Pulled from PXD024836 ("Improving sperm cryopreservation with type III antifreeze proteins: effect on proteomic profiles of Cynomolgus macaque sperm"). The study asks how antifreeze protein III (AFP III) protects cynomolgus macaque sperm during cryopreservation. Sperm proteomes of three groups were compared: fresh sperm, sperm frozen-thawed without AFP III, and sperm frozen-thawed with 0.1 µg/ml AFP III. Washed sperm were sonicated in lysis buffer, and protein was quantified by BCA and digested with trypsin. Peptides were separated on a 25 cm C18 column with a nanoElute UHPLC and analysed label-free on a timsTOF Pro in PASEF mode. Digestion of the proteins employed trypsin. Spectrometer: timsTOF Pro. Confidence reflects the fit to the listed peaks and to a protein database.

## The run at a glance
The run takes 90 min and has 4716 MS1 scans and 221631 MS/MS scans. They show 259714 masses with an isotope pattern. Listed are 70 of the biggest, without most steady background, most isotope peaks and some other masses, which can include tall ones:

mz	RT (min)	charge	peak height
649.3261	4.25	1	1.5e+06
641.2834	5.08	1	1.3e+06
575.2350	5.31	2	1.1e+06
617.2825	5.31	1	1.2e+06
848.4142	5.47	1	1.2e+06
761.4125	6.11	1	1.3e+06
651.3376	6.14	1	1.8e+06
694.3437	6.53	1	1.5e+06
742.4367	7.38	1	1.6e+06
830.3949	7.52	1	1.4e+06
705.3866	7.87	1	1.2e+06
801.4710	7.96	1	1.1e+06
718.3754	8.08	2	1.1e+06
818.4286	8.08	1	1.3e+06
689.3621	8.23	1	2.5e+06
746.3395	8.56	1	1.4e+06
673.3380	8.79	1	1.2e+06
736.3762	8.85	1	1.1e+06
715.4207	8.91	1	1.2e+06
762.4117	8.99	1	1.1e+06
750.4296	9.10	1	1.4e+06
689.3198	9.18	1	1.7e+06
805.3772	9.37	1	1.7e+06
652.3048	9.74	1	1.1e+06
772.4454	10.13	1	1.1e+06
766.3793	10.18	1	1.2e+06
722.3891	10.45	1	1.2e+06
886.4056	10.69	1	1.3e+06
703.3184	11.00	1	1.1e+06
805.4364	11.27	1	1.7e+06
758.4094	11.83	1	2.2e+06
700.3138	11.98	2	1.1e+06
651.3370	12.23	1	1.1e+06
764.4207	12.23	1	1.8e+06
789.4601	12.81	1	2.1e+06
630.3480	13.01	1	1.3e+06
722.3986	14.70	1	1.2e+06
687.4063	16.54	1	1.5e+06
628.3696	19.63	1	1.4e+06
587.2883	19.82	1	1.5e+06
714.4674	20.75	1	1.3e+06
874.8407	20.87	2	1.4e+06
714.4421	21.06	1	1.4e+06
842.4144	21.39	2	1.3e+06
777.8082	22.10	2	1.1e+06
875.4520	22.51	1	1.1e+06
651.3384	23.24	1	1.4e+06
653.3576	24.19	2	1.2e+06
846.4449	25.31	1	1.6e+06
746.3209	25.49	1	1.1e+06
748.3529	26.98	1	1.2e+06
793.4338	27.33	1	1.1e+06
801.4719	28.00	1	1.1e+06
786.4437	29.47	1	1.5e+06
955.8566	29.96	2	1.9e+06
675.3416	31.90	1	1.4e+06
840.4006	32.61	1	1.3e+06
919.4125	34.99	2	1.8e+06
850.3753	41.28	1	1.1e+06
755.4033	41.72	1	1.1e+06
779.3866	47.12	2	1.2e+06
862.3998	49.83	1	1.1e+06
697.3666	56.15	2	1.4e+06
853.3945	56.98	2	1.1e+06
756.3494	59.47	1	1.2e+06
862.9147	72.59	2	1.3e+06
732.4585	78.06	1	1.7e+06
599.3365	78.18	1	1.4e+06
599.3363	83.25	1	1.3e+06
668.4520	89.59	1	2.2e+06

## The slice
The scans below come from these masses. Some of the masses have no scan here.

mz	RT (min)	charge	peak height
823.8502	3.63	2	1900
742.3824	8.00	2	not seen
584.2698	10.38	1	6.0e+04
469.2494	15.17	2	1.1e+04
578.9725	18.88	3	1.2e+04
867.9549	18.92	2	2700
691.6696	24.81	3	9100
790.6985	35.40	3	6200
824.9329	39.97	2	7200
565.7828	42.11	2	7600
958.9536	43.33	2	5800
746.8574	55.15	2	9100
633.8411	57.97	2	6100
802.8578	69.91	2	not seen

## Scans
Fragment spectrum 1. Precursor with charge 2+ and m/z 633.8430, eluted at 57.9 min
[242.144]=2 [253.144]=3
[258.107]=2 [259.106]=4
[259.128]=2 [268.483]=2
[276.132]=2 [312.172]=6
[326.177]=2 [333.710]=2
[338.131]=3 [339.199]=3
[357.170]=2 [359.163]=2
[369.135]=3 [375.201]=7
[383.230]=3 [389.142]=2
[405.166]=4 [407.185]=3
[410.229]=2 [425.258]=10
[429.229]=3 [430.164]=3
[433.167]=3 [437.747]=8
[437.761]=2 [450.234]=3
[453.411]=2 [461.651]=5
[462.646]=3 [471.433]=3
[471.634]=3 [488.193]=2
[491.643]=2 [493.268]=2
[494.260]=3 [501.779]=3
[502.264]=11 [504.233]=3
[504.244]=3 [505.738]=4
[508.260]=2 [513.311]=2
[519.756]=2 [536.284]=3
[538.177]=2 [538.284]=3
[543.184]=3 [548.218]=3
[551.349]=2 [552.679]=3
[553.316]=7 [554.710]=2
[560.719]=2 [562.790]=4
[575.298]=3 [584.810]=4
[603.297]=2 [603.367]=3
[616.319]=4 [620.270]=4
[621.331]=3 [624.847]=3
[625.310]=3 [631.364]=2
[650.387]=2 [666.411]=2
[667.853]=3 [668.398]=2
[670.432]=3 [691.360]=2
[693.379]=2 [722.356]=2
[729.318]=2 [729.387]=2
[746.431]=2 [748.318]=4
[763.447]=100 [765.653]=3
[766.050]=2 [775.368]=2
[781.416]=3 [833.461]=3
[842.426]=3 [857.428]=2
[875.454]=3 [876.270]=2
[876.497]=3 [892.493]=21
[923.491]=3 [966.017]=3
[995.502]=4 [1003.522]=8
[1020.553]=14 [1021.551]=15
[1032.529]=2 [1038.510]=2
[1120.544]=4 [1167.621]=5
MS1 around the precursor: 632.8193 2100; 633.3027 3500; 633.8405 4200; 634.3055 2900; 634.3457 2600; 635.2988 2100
Shortlist:
#1 VFQEPIQLHR | near certain, 99%
Marked peaks: y2 (312.172); y3 (425.258); y4 (553.316); y5 (666.411); y5^2 (333.710); y6 (763.447); y7 (892.493); y8 (1020.553); y9 (1167.621); b3 (375.201); b4 (504.244); b7 (842.426); y4-NH3 (536.284); y6-NH3 (746.431); y7-NH3 (875.454); y7-H2O^2 (437.747); y8-NH3 (1003.522); y8-H2O^2 (501.779); y8-NH3^2 (502.264); y9-H2O^2 (575.298); b9-NH3^2 (538.284); precursor-H2O^2 (624.847); QE internal (258.107); FQ internal (276.132); PIQ internal (339.199); y8 isotope (1021.551)

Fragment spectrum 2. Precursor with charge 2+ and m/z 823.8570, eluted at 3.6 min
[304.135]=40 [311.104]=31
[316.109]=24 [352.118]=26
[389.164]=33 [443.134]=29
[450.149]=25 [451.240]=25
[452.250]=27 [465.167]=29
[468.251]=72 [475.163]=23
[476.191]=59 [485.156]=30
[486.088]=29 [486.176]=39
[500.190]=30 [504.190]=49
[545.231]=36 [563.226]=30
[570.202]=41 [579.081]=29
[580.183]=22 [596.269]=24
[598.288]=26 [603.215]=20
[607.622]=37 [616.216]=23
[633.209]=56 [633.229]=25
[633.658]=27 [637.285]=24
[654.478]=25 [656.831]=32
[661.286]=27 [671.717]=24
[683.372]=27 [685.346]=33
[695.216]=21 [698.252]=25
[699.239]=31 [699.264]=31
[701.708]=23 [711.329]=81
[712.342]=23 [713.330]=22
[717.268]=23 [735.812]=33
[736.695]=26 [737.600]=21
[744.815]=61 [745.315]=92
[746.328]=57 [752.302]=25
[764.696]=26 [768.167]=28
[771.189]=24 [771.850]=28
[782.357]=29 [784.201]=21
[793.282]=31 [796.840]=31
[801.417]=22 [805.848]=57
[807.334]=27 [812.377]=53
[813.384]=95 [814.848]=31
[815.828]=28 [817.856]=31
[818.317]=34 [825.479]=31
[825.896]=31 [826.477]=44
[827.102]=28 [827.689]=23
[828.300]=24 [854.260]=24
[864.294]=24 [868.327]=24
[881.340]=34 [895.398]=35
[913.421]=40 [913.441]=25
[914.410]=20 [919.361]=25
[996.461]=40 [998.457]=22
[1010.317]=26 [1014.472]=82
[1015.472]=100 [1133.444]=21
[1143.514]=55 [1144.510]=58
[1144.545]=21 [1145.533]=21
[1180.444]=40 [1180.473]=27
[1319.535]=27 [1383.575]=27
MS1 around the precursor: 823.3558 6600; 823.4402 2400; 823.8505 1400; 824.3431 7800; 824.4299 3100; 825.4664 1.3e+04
Shortlist:
#1 SASEEETTTNEPSHK | near certain, 99%
Marked peaks: y4 (468.251); y6 (711.329); y7 (812.377); y8 (913.441); y9 (1014.472); y10 (1143.514); y13^2 (744.815); b5 (504.190); b6 (633.229); y9-H2O (996.461); y12-H2O (1383.575); y13-H2O^2 (735.812); b5-H2O (486.176); a5 (476.191); precursor-H2O^2 (814.848); y13^2 isotope (745.315); y9 isotope (1015.472); y10 isotope (1144.510)

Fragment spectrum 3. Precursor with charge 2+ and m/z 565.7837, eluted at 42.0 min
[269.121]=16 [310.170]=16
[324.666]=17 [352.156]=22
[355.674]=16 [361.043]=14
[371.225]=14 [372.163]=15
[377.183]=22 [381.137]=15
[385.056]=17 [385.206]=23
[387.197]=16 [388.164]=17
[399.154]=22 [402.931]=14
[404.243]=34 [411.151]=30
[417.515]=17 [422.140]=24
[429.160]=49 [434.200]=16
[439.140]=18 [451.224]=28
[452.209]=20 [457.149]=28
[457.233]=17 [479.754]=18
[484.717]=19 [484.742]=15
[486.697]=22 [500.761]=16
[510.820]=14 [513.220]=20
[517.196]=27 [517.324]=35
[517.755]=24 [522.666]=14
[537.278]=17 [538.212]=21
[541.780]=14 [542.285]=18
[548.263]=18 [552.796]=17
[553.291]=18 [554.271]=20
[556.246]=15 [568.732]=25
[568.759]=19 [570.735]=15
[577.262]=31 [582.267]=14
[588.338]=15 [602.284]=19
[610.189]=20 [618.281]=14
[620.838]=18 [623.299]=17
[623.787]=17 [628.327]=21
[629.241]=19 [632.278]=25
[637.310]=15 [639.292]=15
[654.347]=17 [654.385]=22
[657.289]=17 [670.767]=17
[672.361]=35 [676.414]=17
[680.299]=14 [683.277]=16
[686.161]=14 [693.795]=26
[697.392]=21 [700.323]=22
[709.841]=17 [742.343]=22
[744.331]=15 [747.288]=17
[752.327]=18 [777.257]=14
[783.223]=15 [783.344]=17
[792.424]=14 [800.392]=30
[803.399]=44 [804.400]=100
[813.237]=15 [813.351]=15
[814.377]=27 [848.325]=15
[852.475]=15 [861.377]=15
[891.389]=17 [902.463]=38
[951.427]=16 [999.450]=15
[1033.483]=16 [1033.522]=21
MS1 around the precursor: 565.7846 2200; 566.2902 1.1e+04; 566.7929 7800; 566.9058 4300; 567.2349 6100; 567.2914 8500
Shortlist:
#1 PMVMGPNTVGK | likely, 80%
Marked peaks: y4 (404.243); y7 (672.361); y8 (803.399); y9 (902.463); y10 (1033.522); y7-H2O (654.347)

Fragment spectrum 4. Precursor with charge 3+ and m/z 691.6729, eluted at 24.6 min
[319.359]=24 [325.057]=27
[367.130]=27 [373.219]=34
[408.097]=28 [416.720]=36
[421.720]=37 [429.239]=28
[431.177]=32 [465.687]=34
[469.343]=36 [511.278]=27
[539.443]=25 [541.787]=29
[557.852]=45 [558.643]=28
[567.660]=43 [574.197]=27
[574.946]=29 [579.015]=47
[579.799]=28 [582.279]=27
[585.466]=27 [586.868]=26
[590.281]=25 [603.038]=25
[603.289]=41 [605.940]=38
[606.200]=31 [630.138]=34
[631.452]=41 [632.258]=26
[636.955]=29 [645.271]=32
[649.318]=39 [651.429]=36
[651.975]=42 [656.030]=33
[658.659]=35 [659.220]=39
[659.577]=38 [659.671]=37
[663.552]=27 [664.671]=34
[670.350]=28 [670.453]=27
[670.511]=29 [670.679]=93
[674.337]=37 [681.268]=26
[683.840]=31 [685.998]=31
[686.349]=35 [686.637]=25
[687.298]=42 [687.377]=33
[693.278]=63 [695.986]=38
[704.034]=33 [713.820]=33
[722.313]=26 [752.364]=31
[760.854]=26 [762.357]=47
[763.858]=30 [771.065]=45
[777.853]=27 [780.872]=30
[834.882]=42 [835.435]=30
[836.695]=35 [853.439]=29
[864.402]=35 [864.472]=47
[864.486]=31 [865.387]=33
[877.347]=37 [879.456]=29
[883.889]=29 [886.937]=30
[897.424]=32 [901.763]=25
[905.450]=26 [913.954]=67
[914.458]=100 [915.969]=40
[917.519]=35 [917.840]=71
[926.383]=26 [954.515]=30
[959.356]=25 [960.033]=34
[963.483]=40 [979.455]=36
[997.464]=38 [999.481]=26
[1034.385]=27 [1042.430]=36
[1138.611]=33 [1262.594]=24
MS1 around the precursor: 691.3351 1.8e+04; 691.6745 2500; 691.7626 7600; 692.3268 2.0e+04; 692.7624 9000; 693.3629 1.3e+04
Shortlist:
#1 M(+15.99)VGTAVVHGTIQTVNEDTGK | toss-up, 60%
Marked peaks: y7 (762.357); y18^2 (913.954); y19^2 (963.483); b11^2 (541.787); y6-H2O (645.271); y18-NH3^2 (905.450); precursor-CH4SO^3 (670.350); precursor-NH3^3 (685.998); y18^2 isotope (914.458)

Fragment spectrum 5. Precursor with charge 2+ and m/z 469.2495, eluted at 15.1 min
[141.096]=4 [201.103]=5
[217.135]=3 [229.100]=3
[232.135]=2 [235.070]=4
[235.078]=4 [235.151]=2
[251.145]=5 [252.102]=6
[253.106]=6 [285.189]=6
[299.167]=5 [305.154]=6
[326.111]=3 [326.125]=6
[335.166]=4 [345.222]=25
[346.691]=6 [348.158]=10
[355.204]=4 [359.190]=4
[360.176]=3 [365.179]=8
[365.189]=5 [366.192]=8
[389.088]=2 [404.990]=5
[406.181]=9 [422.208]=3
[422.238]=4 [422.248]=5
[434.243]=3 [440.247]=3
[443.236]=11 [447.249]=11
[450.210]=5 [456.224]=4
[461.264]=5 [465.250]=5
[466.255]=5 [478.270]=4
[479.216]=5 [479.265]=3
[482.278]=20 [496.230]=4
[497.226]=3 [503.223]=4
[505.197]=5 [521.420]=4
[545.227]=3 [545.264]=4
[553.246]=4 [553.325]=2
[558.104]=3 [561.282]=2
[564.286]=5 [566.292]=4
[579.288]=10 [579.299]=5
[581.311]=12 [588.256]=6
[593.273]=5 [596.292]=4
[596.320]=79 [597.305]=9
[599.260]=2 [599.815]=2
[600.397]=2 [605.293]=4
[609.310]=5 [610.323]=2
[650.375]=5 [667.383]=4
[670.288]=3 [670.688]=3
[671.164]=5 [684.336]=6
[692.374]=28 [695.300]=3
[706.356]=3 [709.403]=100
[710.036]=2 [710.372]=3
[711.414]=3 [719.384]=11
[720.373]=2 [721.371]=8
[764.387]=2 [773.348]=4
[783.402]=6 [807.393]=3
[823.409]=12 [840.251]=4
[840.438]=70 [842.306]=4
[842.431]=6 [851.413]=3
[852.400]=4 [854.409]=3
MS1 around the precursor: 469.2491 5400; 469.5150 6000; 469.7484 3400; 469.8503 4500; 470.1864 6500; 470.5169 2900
Shortlist:
#1 PMINHLGR | near certain, 99%
Marked peaks: y2 (232.135); y3 (345.222); y4 (482.278); y5 (596.320); y6 (709.403); y6^2 (355.204); y7 (840.438); b2 (229.100); b4 (456.224); b5 (593.273); b6 (706.356); y4-NH3 (465.250); y5-NH3 (579.299); y6-NH3 (692.374); y6-NH3^2 (346.691); y7-NH3 (823.409); a2 (201.103); HL internal (251.145); INH internal (365.189); NHLG internal (422.208); INHL internal (478.270); MINH internal (496.230)

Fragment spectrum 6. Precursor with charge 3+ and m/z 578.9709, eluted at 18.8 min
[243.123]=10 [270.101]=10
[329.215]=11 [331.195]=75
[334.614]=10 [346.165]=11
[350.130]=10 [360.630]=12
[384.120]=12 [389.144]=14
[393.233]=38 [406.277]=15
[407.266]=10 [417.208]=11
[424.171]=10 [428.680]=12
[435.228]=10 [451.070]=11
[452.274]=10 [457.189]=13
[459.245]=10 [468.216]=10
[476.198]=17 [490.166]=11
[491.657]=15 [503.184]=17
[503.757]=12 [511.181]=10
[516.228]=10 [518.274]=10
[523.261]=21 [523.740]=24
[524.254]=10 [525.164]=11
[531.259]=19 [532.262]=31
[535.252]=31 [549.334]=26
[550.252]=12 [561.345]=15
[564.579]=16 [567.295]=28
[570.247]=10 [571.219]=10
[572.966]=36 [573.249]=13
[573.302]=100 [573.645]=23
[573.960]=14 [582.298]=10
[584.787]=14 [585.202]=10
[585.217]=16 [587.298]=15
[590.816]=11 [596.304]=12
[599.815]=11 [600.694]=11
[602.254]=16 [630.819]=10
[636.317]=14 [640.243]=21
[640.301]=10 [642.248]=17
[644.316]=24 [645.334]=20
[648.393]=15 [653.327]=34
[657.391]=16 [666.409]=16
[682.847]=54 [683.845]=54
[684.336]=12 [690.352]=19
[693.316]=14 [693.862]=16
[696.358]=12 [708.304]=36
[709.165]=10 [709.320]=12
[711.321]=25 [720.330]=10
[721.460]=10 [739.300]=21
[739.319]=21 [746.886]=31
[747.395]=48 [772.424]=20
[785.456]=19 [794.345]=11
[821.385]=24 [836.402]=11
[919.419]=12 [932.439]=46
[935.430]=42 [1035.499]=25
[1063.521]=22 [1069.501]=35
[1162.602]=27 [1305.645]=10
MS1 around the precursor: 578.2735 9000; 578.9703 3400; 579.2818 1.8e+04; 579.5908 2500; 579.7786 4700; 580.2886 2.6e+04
Shortlist:
#1 EIKPVVHC(+57.02)DINVPSK | near certain, 99%
Marked peaks: y3 (331.195); y6 (657.391); y7 (772.424); y8 (932.439); y9 (1069.501); y9^2 (535.252); y10^2 (584.787); y12^2 (682.847); y13^2 (746.886); b6 (666.409); b10^2 (596.304); b11 (1305.645); b11^2 (653.327); b5-H2O (549.334); b6-H2O (648.393); b7-H2O (785.456); b7-H2O^2 (393.233); b9-NH3^2 (531.259); b10-H2O^2 (587.298); b11-H2O^2 (644.316); b12-H2O^2 (693.862); precursor-H2O^3 (572.966); precursor-NH3^3 (573.302); C(+57.02)DI internal (389.144); C(+57.02)DIN internal (503.184); PVVHC(+57.02)D internal (708.304)

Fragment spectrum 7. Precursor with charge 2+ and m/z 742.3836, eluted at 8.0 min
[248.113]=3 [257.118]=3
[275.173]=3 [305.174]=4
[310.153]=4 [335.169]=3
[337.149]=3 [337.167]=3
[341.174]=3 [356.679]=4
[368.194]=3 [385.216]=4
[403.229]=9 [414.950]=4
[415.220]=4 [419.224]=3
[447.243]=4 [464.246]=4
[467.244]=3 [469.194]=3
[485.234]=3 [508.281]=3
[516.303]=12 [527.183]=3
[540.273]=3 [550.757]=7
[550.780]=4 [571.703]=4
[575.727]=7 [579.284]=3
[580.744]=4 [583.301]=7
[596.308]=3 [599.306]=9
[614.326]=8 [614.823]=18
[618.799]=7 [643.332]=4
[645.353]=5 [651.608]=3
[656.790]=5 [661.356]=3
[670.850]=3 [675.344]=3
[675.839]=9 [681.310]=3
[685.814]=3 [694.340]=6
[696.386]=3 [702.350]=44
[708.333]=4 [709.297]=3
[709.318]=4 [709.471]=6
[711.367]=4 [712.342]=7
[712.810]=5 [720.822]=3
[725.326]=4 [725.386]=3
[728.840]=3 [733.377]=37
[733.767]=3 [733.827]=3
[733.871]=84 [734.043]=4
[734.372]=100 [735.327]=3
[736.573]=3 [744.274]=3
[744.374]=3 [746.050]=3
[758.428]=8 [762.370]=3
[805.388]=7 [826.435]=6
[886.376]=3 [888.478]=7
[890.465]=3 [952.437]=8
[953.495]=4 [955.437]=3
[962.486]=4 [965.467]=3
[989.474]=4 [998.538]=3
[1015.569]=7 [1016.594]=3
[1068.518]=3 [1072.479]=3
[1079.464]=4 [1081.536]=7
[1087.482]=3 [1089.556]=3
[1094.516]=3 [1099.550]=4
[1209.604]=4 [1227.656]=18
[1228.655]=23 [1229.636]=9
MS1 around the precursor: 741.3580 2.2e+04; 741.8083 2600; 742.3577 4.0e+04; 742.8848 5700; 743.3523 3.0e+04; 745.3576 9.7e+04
Shortlist:
#1 QQPDKELEIQQK | near certain, 99%
Marked peaks: y2 (275.173); y3 (403.229); y4 (516.303); y5 (645.353); y6 (758.428); y8 (1015.569); y8^2 (508.281); y10 (1227.656); y10^2 (614.326); b2 (257.118); b4 (469.194); b9 (1081.536); b10 (1209.604); y3-H2O (385.216); y8-NH3 (998.538); b3-NH3 (337.149); b5-H2O (579.284); b6-H2O (708.333); b6-NH3 (709.318); b10-H2O^2 (596.308); precursor-H2O^2 (733.377); precursor-NH3^2 (733.871); PDKEL internal (583.301); PDKELE internal (712.342); precursor-NH3^2 isotope (734.372); y10 isotope (1228.655)

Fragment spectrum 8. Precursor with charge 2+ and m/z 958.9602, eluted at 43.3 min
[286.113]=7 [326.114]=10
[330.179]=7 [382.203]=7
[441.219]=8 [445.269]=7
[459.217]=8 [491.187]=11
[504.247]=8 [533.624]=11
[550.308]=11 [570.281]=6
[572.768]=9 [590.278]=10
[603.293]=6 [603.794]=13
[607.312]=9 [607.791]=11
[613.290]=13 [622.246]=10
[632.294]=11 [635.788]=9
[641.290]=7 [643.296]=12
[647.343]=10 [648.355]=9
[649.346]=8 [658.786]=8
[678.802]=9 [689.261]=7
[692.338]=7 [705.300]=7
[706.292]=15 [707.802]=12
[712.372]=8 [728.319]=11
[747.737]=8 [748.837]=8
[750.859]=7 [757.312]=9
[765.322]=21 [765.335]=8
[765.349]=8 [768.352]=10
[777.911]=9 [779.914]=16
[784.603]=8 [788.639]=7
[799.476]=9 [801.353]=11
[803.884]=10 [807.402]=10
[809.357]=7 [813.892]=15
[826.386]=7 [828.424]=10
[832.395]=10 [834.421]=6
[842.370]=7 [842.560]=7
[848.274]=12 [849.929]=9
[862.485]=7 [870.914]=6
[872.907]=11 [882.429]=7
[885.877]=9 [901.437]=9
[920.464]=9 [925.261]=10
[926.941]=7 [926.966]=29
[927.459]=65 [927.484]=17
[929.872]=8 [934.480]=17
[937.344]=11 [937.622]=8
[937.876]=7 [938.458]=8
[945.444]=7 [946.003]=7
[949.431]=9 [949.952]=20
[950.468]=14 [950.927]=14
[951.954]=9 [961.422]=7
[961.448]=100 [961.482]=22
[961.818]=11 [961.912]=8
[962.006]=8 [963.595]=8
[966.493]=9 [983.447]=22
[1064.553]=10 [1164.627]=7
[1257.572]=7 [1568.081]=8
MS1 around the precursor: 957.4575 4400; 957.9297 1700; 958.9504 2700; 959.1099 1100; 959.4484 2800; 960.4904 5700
Shortlist:
#1 GVM(+15.99)LSHDNITWMAGAVAK | very likely, 90%
Marked peaks: y5 (445.269); y7 (647.343); y9 (934.480); y14^2 (750.859); y15^2 (807.402); b5 (504.247); b6 (641.290); b9 (983.447); b11^2 (635.788); b14^2 (765.349); y9-NH3^2 (459.217); b13-NH3^2 (728.319); precursor-CH4SO^2 (926.966); precursor-H2O^2 (949.952); precursor-NH3^2 (950.468)

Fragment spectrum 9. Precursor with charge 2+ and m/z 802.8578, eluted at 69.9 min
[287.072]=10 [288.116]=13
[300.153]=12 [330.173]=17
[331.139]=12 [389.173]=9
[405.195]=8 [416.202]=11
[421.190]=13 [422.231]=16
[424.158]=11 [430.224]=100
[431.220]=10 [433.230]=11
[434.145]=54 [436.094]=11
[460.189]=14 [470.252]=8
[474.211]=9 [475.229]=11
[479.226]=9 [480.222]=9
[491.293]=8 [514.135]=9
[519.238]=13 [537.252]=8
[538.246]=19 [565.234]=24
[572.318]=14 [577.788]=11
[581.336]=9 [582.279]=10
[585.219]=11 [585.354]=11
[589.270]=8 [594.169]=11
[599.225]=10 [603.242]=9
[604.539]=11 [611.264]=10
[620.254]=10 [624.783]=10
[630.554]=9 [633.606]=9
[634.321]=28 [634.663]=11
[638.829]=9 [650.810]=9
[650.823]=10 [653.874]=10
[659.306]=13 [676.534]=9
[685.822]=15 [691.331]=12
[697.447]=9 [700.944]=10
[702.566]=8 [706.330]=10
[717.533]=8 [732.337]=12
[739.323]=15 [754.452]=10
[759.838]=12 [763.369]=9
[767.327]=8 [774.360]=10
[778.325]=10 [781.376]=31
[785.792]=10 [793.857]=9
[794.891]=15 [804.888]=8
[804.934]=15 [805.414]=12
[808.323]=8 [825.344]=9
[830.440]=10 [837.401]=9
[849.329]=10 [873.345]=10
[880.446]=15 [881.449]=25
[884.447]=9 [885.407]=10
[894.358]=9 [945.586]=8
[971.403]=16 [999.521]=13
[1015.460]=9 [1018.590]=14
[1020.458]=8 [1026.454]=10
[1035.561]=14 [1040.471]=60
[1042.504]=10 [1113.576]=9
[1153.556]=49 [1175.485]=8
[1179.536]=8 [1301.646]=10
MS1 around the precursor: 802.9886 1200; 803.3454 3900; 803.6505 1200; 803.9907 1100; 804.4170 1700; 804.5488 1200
Shortlist:
#1 GC(+57.02)SFLC(+57.02)VFGFPGEK | near certain, 99%
Marked peaks: y4 (430.224); y6 (634.321); y7 (781.376); y8 (880.446); y9 (1040.471); y10 (1153.556); y11^2 (650.823); b5 (565.234); b8 (971.403); b10 (1175.485); y7-H2O (763.369); y12-NH3^2 (685.822); b3-H2O (287.072); b4-H2O (434.145); precursor-H2O^2 (793.857)

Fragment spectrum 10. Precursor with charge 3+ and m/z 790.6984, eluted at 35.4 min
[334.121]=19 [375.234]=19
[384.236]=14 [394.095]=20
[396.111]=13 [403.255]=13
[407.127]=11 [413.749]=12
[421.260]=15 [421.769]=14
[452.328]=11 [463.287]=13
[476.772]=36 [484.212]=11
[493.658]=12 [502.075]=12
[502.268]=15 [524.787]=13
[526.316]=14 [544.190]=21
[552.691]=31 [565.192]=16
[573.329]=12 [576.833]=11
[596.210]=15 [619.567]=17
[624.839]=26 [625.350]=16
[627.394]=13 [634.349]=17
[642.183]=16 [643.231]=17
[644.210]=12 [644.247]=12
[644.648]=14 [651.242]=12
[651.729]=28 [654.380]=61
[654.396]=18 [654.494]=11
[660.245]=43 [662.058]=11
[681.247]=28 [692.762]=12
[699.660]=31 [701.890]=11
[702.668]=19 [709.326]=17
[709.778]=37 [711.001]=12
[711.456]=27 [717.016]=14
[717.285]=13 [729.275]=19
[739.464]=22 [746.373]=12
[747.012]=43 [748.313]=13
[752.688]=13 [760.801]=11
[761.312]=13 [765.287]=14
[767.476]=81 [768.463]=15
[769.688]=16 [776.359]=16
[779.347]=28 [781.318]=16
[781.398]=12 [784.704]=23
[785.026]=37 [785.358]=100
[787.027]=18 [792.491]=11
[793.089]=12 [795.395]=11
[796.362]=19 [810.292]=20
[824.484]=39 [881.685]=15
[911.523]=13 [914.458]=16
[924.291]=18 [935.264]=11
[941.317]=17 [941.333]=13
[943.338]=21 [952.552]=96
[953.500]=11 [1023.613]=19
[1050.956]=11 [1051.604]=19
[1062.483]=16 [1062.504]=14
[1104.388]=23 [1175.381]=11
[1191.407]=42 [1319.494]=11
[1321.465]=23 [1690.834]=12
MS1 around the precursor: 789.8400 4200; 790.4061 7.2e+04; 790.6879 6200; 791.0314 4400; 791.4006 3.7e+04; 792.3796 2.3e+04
Shortlist:
#1 IRPISSIGQVQSYMEHHC(+57.02)NN | near certain, 99%
Marked peaks: y3 (407.127); y4 (544.190); y5 (681.247); y6 (810.292); y7 (941.333); y8 (1104.388); y8^2 (552.691); y9 (1191.407); y9^2 (596.210); y10 (1319.494); y10^2 (660.245); y11^2 (709.778); y18^2 (1050.956); b6 (654.396); b7 (767.476); b7^2 (384.236); b8 (824.484); b9 (952.552); b9^2 (476.772); b10 (1051.604); b10^2 (526.316); b18^2 (1062.504); y7-NH3 (924.291); y10-H2O^2 (651.242); y10-NH3^2 (651.729); y12-NH3^2 (765.287); b7-H2O^2 (375.234); b12-NH3^2 (625.350); precursor-H2O^3 (784.704); precursor-NH3^3 (785.026); precursor-NH3^3 isotope (785.358)

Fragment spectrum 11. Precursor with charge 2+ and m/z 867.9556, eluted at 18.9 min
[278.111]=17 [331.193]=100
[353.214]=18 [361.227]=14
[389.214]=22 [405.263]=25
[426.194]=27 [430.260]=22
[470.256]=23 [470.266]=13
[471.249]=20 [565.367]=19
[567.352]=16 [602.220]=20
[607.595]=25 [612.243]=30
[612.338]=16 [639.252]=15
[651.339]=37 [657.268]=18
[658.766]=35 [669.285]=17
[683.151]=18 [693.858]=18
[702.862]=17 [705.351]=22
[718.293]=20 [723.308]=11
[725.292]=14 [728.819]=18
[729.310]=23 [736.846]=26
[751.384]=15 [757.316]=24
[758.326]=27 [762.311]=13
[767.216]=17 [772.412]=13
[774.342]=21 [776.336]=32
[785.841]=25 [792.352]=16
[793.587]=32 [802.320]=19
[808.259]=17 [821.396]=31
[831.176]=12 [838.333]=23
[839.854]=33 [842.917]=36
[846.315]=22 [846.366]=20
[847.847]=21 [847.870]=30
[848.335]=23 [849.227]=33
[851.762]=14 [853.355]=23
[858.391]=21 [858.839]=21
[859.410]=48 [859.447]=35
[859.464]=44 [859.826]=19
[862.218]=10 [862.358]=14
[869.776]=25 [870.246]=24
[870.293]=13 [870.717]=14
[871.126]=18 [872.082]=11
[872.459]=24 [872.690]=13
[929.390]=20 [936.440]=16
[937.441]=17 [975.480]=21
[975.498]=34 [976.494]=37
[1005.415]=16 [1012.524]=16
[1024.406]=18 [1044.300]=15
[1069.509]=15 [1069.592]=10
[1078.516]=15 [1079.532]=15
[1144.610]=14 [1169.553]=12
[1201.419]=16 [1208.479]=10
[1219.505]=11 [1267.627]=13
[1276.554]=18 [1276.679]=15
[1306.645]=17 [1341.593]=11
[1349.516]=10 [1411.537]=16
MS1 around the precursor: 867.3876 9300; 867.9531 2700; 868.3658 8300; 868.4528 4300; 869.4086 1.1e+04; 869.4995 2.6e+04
Same neutral mass as scan 6, in a different charge state and at about the same time. Recurring here: scan 6's y3, y7 and y9.
Shortlist:
#1 EIKPVVHC(+57.02)DINVPSK | very likely, 90%
Marked peaks: y3 (331.193); y4 (430.260); y7 (772.412); y9 (1069.509); y11 (1267.627); b5 (567.352); b9 (1078.516); b12^2 (702.862); b13^2 (751.384); b3-H2O (353.214); b12-H2O^2 (693.858); precursor-NH3^2 (859.447)

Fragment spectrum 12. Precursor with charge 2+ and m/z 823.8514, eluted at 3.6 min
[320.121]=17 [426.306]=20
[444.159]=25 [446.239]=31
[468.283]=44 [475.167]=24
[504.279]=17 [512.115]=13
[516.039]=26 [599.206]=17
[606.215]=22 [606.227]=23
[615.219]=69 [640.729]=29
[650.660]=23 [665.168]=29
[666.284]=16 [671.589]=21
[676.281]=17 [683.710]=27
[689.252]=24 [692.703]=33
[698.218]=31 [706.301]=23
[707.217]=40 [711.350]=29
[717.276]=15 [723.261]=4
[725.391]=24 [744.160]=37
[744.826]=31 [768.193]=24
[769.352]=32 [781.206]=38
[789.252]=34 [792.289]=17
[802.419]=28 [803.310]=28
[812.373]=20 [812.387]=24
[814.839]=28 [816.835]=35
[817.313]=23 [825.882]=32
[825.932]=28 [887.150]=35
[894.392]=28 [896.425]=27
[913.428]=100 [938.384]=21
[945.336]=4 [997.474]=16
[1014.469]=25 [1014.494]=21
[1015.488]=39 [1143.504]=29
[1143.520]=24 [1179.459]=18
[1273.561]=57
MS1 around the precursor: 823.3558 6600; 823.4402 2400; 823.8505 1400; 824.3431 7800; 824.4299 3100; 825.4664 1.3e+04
Same precursor as scan 2 and at about the same time. Recurring here: scan 2's y7, y8, y9, y10 and y13^2.
Shortlist:
#1 SASEEETTTNEPSHK | near certain, 99%
Marked peaks: y6 (711.350); y7 (812.387); y8 (913.428); y9 (1014.494); y10 (1143.520); y13^2 (744.826); b11 (1179.459); y8-NH3 (896.425); y9-NH3 (997.474); b6-H2O (615.219); b8-H2O (817.313); precursor-H2O^2 (814.839); SEEE internal (475.167)

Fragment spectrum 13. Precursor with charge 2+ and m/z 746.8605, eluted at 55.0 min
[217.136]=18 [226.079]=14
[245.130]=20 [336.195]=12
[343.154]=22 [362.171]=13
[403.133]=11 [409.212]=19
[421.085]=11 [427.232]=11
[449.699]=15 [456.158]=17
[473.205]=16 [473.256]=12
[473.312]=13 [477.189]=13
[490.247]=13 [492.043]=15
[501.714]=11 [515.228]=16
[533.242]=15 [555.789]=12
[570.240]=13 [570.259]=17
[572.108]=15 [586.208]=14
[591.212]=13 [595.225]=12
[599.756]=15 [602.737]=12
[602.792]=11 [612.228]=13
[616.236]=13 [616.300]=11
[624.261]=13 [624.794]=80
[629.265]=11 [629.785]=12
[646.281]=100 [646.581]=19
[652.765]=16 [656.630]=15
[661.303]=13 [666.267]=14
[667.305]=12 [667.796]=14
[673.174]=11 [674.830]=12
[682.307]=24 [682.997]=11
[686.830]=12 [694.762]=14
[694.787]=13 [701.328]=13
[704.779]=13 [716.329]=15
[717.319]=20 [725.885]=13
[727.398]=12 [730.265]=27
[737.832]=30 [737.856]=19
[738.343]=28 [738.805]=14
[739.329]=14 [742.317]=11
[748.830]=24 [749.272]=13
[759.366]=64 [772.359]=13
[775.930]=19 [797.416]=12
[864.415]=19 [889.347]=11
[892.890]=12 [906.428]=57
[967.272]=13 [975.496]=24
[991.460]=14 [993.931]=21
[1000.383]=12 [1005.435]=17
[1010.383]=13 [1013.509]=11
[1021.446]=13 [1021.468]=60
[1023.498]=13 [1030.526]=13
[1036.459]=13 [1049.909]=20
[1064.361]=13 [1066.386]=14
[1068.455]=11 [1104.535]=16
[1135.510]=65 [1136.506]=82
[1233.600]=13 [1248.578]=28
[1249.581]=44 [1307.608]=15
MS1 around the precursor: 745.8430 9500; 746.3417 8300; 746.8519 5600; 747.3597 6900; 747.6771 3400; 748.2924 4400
Shortlist:
#1 MLLNDFLNDQNR | near certain, 99%
Marked peaks: y5 (646.281); y6 (759.366); y7 (906.428); y8 (1021.468); y9 (1135.510); y10 (1248.578); y10^2 (624.794); b2 (245.130); y5-NH3 (629.265); b5-NH3 (570.259); b6-H2O (716.329); b6-NH3 (717.319); a2 (217.136); precursor-H2O^2 (737.856); precursor-NH3^2 (738.343); y9 isotope (1136.506)

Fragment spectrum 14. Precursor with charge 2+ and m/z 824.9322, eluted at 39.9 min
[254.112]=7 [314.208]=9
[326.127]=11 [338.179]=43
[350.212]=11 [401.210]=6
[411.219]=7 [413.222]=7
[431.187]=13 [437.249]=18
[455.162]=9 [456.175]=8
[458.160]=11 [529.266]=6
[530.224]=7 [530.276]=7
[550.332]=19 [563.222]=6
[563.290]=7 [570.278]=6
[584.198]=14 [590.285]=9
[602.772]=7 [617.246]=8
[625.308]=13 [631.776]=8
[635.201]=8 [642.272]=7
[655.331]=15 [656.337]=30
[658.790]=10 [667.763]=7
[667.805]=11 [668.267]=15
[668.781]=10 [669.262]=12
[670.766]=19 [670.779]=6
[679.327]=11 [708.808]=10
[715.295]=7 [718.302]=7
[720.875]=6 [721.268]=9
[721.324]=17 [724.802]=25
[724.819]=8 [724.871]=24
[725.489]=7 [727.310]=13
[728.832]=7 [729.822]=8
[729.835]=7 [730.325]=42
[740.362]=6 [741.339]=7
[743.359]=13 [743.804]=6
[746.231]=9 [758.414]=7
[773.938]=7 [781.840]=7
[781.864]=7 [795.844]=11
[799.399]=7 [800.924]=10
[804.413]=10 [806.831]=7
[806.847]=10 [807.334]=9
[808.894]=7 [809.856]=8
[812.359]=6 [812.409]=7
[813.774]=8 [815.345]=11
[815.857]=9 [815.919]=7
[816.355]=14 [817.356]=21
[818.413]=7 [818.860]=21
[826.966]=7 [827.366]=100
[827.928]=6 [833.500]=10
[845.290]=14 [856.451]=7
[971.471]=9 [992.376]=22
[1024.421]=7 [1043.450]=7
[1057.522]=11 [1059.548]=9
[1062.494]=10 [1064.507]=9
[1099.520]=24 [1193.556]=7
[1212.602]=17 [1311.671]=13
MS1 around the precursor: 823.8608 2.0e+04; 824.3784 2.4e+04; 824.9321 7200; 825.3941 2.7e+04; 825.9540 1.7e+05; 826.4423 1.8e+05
Shortlist:
#1 SIHVIQDLVNEEPR | near certain, 99%
Marked peaks: y3 (401.210); y6 (743.359); y7 (856.451); y8 (971.471); y9 (1099.520); y10 (1212.602); y11 (1311.671); y11^2 (656.337); y12^2 (724.871); b3 (338.179); b4 (437.249); b5 (550.332); precursor-H2O^2 (815.919)

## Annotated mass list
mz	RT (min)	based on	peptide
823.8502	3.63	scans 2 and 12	SASEEETTTNEPSHK
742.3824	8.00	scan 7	QQPDKELEIQQK
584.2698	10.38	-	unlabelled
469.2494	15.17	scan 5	PMINHLGR
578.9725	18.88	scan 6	EIKPVVHC(+57.02)DINVPSK
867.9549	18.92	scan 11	EIKPVVHC(+57.02)DINVPSK
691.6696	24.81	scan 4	M(+15.99)VGTAVVHGTIQTVNEDTGK (uncertain)
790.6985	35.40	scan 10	IRPISSIGQVQSYMEHHC(+57.02)NN
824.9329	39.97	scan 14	SIHVIQDLVNEEPR
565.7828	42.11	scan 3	PMVMGPNTVGK (uncertain)
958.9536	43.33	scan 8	GVM(+15.99)LSHDNITWMAGAVAK
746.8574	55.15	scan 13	MLLNDFLNDQNR
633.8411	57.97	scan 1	VFQEPIQLHR
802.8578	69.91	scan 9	GC(+57.02)SFLC(+57.02)VFGFPGEK